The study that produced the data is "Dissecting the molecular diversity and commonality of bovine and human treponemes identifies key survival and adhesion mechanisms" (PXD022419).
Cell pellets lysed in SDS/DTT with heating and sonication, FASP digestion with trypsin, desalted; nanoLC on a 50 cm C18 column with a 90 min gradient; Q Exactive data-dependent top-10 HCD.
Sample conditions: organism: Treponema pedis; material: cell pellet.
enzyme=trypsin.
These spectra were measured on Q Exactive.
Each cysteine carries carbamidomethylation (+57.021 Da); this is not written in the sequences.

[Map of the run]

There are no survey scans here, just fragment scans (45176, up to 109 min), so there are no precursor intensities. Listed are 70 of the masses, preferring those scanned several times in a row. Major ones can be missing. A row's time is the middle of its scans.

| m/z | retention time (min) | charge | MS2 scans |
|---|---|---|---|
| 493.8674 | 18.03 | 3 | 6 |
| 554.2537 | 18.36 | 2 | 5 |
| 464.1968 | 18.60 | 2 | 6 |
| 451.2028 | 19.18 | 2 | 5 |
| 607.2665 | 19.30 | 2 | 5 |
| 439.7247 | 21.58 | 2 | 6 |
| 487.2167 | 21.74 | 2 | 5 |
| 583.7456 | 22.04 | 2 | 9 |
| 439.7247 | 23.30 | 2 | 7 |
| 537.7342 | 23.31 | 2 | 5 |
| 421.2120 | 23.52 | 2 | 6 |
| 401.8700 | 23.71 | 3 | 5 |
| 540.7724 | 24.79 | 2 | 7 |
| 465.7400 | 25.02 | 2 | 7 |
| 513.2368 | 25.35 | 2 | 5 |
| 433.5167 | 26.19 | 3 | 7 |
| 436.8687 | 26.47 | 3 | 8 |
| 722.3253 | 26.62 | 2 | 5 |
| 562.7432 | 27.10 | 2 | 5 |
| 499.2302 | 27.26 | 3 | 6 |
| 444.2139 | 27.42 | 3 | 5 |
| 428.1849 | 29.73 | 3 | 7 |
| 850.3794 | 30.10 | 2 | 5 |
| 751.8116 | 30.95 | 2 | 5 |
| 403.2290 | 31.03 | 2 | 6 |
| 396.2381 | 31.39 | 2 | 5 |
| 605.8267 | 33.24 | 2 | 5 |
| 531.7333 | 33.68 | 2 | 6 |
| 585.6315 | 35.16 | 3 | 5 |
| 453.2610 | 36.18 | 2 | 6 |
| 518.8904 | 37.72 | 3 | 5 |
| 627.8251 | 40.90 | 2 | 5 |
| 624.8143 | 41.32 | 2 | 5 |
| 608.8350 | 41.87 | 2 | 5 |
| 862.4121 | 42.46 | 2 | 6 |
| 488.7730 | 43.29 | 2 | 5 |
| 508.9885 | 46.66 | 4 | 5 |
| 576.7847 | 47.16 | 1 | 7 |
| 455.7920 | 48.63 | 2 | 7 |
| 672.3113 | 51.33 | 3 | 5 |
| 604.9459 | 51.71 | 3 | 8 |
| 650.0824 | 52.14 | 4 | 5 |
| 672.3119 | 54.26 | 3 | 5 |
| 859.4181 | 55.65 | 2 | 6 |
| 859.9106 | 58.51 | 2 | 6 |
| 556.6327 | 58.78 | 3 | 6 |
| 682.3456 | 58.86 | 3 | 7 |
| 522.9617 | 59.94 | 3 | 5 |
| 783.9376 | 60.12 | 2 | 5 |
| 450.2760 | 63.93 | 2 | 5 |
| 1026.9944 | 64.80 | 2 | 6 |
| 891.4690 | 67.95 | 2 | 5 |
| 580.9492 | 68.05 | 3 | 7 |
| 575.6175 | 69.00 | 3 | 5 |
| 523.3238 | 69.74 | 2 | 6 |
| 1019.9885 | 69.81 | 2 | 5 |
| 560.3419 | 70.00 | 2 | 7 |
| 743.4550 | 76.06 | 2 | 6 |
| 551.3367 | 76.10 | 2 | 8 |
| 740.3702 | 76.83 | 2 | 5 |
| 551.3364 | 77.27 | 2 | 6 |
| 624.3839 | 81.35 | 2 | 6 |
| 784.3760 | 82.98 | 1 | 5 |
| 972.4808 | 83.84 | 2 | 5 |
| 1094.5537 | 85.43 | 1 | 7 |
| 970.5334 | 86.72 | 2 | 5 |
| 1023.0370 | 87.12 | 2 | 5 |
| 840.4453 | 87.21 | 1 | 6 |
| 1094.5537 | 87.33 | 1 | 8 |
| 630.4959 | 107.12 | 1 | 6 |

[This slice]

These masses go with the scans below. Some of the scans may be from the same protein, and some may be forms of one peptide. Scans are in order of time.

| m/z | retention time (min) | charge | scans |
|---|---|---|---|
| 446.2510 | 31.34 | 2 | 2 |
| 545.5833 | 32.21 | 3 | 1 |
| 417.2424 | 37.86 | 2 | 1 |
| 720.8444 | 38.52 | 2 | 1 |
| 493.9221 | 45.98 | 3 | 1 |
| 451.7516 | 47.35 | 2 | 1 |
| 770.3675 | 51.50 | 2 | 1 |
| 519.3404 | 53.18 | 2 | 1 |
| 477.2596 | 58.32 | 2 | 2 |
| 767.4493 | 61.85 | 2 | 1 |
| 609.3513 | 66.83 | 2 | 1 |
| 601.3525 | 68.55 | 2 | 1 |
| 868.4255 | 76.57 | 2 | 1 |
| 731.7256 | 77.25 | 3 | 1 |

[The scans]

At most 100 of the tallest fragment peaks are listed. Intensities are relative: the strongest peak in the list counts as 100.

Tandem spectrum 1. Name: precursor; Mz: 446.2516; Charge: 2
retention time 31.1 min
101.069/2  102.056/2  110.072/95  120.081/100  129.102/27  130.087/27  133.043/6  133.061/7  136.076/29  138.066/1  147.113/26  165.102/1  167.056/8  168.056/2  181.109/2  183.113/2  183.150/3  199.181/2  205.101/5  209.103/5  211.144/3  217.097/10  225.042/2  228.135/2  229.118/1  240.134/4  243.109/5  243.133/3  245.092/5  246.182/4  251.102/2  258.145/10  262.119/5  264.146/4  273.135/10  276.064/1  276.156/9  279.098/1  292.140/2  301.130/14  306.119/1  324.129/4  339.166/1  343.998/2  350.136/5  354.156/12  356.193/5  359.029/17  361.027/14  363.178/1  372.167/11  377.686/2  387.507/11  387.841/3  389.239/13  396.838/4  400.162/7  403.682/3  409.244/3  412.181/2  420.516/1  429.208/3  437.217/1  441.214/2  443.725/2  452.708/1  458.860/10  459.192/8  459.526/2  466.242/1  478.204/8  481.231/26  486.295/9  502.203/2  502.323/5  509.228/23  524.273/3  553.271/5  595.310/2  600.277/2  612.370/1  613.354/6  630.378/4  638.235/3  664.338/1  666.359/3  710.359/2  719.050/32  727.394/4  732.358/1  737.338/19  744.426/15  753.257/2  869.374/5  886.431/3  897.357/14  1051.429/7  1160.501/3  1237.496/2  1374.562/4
Matched peaks: y1 = 147.113, y2 = 276.156, y3 = 389.239, y4 = 502.323, y5 = 630.378, y6 = 744.426, b2 = 262.119, y1-H2O = 129.102, y1-NH3 = 130.087, y2-H2O = 258.145, y5-H2O = 612.370, y5-NH3 = 613.354, y6-NH3 = 727.394, b2-NH3 = 245.092, b3-H2O = 372.167, int(NQL) = 356.193, Imm-E = 102.056, Imm-F = 120.081
Call: FNQLLEK (99%)
Further peaks fit a co-eluting peptide: HYAHIDCPGHADYVK (4+), giving y2 = 246.182, b2 = 301.130, y3 = 409.244, b4 = 509.228, y4 = 524.273, y5 = 595.310, b6 = 737.338, b12 = 1374.562

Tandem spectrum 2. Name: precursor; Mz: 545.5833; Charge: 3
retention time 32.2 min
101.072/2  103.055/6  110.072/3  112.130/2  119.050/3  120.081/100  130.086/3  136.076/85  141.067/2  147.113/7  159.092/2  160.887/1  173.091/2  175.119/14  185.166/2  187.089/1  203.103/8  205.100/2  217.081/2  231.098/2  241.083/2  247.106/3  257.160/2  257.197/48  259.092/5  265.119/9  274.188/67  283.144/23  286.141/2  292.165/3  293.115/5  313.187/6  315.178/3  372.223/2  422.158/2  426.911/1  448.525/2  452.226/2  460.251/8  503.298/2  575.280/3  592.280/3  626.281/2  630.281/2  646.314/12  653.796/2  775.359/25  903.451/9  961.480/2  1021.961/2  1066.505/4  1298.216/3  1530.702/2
Matched peaks: y1 = 175.119, y2 = 274.188, y4 = 460.251, y5 = 575.280, y6 = 646.314, y7 = 775.359, y8 = 903.451, y8^2 = 452.226, y9 = 1066.505, y2-NH3 = 257.160, y11-H2O^2 = 653.796, a2 = 283.144, int(EE-CO) = 231.098, int(EE-H2O) = 241.083, int(EE) = 259.092, int(YE-CO) = 265.119, int(ADV) = 286.141, int(YK) = 292.165, int(YE) = 293.115, int(YEE) = 422.158, Imm-F = 120.081, Imm-Y = 136.076
Call: FYEEYKEADADVR (99%)

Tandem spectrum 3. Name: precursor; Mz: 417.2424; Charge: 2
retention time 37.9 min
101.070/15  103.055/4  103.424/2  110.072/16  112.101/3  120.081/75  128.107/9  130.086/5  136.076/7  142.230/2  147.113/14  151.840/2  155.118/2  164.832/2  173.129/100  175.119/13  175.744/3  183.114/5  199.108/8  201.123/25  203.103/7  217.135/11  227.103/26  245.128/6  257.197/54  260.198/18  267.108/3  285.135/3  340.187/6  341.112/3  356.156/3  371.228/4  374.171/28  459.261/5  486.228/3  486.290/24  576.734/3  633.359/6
Matched peaks: y1 = 147.113, y2 = 260.198, y4 = 486.290, y5 = 633.359, b2 = 201.123, y1-NH3 = 130.086, y3-H2O = 371.228, b2-H2O = 183.114, a2 = 173.129, int(PE-CO) = 199.108, int(FP-CO) = 217.135, int(PE) = 227.103, int(FP) = 245.128, int(PEI) = 340.187, int(FPE) = 374.171, Imm-F = 120.081
Call: TVFPEIK (60%)

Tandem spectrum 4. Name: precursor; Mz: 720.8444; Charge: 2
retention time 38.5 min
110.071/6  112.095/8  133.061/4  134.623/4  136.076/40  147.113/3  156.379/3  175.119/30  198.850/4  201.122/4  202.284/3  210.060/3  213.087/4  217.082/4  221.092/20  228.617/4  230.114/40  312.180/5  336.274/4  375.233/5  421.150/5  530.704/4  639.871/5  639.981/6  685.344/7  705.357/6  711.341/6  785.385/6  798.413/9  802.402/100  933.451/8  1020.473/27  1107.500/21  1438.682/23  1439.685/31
Matched peaks: y1 = 175.119, y3 = 375.233, y6 = 705.357, y7 = 802.402, y8 = 933.451, y9 = 1020.473, y10 = 1107.500, b2 = 221.092, y7-NH3 = 785.385, int(LS) = 201.122, int(ES) = 217.082, Imm-Y = 136.076
Call: YGLSSMPSNESIR (99%)

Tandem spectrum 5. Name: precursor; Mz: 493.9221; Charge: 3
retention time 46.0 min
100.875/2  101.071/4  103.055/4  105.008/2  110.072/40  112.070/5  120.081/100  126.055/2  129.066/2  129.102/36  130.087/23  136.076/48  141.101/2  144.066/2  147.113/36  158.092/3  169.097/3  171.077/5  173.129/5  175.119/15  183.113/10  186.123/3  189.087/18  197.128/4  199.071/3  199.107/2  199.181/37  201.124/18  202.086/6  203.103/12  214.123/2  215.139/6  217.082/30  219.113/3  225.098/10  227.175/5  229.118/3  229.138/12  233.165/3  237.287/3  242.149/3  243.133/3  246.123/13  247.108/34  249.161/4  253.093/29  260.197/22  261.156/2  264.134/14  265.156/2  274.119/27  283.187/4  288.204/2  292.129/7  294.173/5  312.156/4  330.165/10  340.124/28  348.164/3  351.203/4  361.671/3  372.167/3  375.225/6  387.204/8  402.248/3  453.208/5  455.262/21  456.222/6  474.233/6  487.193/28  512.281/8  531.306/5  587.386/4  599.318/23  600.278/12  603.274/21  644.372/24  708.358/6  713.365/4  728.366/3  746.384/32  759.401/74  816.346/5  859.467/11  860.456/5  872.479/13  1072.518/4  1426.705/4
Matched peaks: y1 = 147.113, y2 = 260.197, y3 = 375.225, y4 = 512.281, y5 = 599.318, y6 = 746.384, y7 = 859.467, b2 = 292.129, y1-H2O = 129.102, y1-NH3 = 130.087, y6-H2O = 728.366, b2-H2O = 274.119, b3-H2O = 387.204, b4-H2O = 474.233, b5-H2O = 603.274, a1 = 101.071, a2 = 264.134, int(IS-CO) = 173.129, int(IS-H2O) = 183.113, int(SE-CO) = 189.087, int(SE-H2O) = 199.071, int(IS) = 201.124, int(EI-CO) = 215.139, int(SE) = 217.082, int(SH) = 225.098, int(DI) = 229.118, int(EI) = 243.133, int(HD) = 253.093, int(ISE-H2O) = 312.156, int(ISE) = 330.165, int(SHD) = 340.124, int(FSH) = 372.167, int(SHDI) = 453.208, int(FSHD) = 487.193, Imm-H = 110.072, Imm-F = 120.081, Imm-Y = 136.076
Call: QYISEIFSHDIK (99%)

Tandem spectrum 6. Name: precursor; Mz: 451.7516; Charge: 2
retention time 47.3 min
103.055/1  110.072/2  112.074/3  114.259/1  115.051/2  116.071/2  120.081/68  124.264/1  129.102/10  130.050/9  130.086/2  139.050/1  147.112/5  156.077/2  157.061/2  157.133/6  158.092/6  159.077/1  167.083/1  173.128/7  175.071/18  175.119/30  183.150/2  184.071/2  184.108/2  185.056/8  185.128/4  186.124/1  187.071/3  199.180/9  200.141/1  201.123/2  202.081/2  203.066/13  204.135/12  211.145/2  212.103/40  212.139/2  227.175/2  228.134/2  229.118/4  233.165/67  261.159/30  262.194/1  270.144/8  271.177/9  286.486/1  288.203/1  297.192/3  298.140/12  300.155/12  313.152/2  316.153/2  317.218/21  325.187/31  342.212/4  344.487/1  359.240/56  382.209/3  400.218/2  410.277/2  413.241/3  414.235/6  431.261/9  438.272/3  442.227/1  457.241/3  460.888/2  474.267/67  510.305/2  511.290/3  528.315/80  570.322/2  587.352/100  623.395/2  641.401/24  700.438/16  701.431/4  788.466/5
Matched peaks: y1 = 175.119, y2 = 288.203, y3 = 359.240, y4 = 474.267, y5 = 587.352, y6 = 700.438, b2 = 203.066, b3 = 316.153, y1-NH3 = 158.092, y2-NH3 = 271.177, y3-NH3 = 342.212, y4-NH3 = 457.241, y5-NH3 = 570.322, b2-H2O = 185.056, b3-H2O = 298.140, a2 = 175.071, int(IDA) = 300.155, int(IIDA) = 413.241
Call: DSIIDAIR (99%)
Further peaks fit a co-eluting peptide: IFLPNLGK (2+), giving y1 = 147.112, y2 = 204.135, b2 = 261.159, y3 = 317.218, y4 = 431.261, y5 = 528.315, y6 = 641.401, y7 = 788.466

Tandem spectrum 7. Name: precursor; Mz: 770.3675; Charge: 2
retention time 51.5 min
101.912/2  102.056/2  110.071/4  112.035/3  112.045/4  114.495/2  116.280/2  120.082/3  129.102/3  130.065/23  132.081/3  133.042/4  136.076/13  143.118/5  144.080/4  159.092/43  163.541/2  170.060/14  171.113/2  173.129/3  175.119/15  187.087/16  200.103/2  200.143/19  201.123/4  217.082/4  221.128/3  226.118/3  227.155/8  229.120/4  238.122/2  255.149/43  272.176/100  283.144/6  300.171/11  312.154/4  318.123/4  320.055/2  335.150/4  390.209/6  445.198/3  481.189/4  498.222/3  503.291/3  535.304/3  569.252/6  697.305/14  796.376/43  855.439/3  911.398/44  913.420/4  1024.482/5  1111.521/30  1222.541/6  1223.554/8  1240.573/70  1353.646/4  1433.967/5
Matched peaks: y1 = 175.119, y2 = 335.150, y4 = 569.252, y5 = 697.305, y6 = 796.376, y7 = 911.398, y8 = 1024.482, y9 = 1111.521, y10 = 1240.573, y11 = 1353.646, b2 = 300.171, y2-NH3 = 318.123, y3-NH3 = 481.189, y10-H2O = 1222.541, a2 = 272.176, int(SI-CO) = 173.129, int(QA) = 200.103, int(SI) = 201.123, int(ES) = 217.082, int(ID) = 229.120, Imm-E = 102.056, Imm-C(cam) = 133.042, Imm-Y = 136.076, Imm-W = 159.092, y10-H2O 13C = 1223.554
Call: WIESIDVQAYCR (99%)

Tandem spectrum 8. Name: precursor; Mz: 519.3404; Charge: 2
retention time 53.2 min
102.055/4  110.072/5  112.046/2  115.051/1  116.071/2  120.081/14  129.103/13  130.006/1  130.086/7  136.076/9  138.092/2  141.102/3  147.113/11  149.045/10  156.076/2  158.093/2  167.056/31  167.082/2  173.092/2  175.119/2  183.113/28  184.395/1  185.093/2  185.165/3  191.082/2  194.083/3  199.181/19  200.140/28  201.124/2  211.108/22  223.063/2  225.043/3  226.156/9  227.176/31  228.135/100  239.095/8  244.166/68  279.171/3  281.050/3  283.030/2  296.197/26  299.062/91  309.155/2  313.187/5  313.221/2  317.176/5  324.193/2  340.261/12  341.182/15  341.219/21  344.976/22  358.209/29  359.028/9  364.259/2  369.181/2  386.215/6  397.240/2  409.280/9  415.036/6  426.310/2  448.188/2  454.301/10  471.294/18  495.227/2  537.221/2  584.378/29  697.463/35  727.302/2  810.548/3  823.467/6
Matched peaks: y1 = 147.113, y2 = 244.166, y3 = 358.209, y4 = 471.294, y5 = 584.378, y6 = 697.463, y7 = 810.548, b2 = 228.135, b3 = 341.219, b4 = 454.301, y1-H2O = 129.103, y1-NH3 = 130.086, y2-H2O = 226.156, y3-NH3 = 341.182, b2-NH3 = 211.108, b3-NH3 = 324.193, a2 = 200.140, a3 = 313.221, a4 = 426.310, int(IL-CO) = 199.181, int(IL) = 227.176, int(ILL) = 340.261
Call: LNILLLNPK (99%)

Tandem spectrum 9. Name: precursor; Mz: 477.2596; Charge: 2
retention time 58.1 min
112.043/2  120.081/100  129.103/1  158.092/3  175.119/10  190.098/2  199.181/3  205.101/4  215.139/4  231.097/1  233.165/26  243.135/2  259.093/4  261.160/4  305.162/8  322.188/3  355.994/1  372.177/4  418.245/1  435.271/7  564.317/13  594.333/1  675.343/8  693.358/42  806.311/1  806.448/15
Matched peaks: y1 = 175.119, y2 = 322.188, y3 = 435.271, y4 = 564.317, y5 = 693.358, y6 = 806.448, b2 = 261.160, y1-NH3 = 158.092, y2-NH3 = 305.162, y3-NH3 = 418.245, y5-H2O = 675.343, a2 = 233.165, int(LE-CO) = 215.139, int(EE-CO) = 231.097, int(LE) = 243.135, int(EE) = 259.093, int(LEE) = 372.177, Imm-F = 120.081
Call: FLEELFR (99%)

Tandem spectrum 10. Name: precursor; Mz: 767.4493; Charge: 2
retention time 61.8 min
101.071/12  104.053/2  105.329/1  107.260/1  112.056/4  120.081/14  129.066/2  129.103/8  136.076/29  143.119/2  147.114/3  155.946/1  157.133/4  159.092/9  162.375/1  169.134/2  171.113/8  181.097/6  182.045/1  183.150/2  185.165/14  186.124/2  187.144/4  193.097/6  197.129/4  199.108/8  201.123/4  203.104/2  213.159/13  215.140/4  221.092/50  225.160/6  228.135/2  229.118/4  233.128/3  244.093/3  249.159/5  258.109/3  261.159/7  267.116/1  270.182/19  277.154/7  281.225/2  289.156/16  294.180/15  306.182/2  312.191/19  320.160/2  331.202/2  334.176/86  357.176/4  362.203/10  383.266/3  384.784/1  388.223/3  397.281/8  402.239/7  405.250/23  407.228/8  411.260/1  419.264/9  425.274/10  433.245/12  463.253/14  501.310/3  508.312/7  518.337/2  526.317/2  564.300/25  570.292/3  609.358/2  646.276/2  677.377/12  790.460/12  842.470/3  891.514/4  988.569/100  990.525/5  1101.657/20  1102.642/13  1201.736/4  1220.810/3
Matched peaks: y1 = 147.114, y3 = 362.203, y4 = 463.253, y5 = 564.300, y6 = 677.377, y7 = 790.460, y8 = 891.514, y9 = 988.569, y10 = 1101.657, b2 = 221.092, b3 = 334.176, b4 = 433.245, y1-H2O = 129.103, a2 = 193.097, a3 = 306.182, a4 = 405.250, int(GL-CO) = 143.119, int(GL) = 171.113, int(PT-H2O) = 181.097, int(LV-CO) = 185.165, int(TL-CO) = 187.144, int(TL-H2O) = 197.129, int(PT) = 199.108, int(TT) = 203.104, int(LV) = 213.159, int(TL) = 215.140, int(GLV) = 270.182, int(LPT-H2O) = 294.180, int(LPT) = 312.191, int(GLVL) = 383.266, int(VLPT) = 411.260, int(LPTL) = 425.274, Imm-Q = 101.071, Imm-Y = 136.076
Call: YGLVLPTLLTTSQK (99%)

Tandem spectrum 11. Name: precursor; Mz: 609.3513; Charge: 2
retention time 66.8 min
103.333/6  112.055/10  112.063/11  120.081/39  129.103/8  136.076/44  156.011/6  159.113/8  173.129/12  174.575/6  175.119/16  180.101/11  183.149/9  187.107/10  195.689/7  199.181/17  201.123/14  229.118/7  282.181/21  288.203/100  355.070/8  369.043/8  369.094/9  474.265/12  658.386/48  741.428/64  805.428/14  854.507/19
Matched peaks: y1 = 175.119, y2 = 288.203, y4 = 474.265, y6 = 658.386, y7 = 805.428, b2 = 187.107, y7-CH4SO = 741.428, y8-CH4SO = 854.507, b3-H2O = 282.181, a2 = 159.113, int(SL-CO) = 173.129, int(SL) = 201.123, int(DL) = 229.118
Call: VSLLM(+15.99)AIADLR (99%)

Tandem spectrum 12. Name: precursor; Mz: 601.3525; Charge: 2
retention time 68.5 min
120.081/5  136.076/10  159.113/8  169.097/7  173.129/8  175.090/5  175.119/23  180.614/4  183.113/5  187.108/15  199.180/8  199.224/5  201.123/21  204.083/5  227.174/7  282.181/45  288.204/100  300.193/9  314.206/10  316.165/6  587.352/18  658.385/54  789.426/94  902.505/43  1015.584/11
Against scan 11, the neutral mass is about 16.00 Da lighter. The peaks in common include scan 11's b2, y1, y2 and y6. Moved by the same mass: that scan's y7 to 789.426.
Matched peaks: y1 = 175.119, y2 = 288.204, y5 = 587.352, y6 = 658.385, y7 = 789.426, y8 = 902.505, y9 = 1015.584, b2 = 187.108, b3 = 300.193, b2-H2O = 169.097, b3-H2O = 282.181, a2 = 159.113, int(SL-CO) = 173.129, int(SL-H2O) = 183.113, int(LL-CO) = 199.180, int(SL) = 201.123, int(LL) = 227.174, int(SLL) = 314.206
Call: VSLLMAIADLR (99%)

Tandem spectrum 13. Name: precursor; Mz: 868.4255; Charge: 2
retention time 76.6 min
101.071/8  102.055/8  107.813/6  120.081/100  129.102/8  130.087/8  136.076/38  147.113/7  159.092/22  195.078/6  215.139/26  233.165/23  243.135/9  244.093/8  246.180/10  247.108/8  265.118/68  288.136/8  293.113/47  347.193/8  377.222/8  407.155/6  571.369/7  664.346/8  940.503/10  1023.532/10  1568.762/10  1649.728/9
Matched peaks: y1 = 147.113, y2 = 246.180, y3 = 377.222, y5 = 664.346, y7 = 940.503, b2 = 293.113, y1-H2O = 129.102, y1-NH3 = 130.087, a1 = 102.055, a2 = 265.118, int(IT) = 215.139, int(QD) = 244.093, int(TW) = 288.136, int(QDY) = 407.155, Imm-Q = 101.071, Imm-F = 120.081, Imm-Y = 136.076, Imm-W = 159.092
Call: EYFIQDYITWMVK (99%)

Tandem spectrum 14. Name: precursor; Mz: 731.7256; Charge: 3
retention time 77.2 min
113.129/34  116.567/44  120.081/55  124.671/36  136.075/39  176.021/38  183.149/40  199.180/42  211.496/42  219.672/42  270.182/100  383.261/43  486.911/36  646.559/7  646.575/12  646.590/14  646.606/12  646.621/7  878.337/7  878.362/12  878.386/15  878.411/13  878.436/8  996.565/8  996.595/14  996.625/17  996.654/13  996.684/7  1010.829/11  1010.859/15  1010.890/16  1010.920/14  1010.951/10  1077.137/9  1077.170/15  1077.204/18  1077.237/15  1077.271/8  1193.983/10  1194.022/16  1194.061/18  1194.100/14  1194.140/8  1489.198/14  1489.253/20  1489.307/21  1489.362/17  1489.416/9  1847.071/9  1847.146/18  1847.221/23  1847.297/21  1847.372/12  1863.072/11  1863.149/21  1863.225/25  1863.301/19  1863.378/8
Matched peaks: no ion series assigned
Call: no peptide assigned

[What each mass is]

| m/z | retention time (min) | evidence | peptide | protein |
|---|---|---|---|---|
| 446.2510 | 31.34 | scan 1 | FNQLLEK | Uncharacterized protein (S6A8D3) |
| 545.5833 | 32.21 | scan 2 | FYEEYKEADADVR | Uncharacterized protein (S6A8D3) |
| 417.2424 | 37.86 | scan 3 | TVFPEIK (uncertain) | Uncharacterized protein (S6A8D3), if the peptide is right |
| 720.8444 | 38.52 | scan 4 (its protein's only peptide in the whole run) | YGLSSMPSNESIR | Transporter (S5ZR67) (rests on one peptide) |
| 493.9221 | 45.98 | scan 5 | QYISEIFSHDIK | Uncharacterized protein (S6A8D3) |
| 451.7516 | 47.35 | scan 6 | DSIIDAIR | PTS transporter subunit IIA-likenitrogen-regulatory protein PtsN (S6A418) |
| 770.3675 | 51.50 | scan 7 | WIESIDVQAYCR | Uncharacterized protein (S6A8D3) |
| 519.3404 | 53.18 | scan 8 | LNILLLNPK | PTS transporter subunit IIA-likenitrogen-regulatory protein PtsN (S6A418) |
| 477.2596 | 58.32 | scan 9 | FLEELFR | PTS transporter subunit IIA-likenitrogen-regulatory protein PtsN (S6A418) |
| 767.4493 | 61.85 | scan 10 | YGLVLPTLLTTSQK | Uncharacterized protein (S6A8D3) |
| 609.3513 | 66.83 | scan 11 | VSLLM(+15.99)AIADLR | Uncharacterized protein (S6A8D3) |
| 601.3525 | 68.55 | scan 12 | VSLLMAIADLR | Uncharacterized protein (S6A8D3) |
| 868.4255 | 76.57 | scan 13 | EYFIQDYITWMVK | Uncharacterized protein (S6A8D3) |
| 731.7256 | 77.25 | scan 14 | no label | - |

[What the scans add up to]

- Scans 1, 2, 5, 7, 10, 11, 12 and 13: 7 peptides of Uncharacterized protein (TPE_1133, S6A8D3, Treponema pedis). These scans cover residues 203-216, 266-272, 300-311, 349-361, 429-440, 492-502 and 538-550 of its 603 residues. Scan 3 may belong here too.
- Scans 6, 8 and 9: 3 peptides of PTS transporter subunit IIA-likenitrogen-regulatory protein PtsN (TPE_1526, S6A418, Treponema pedis). These scans cover residues 42-49 and 120-135 of its 157 residues.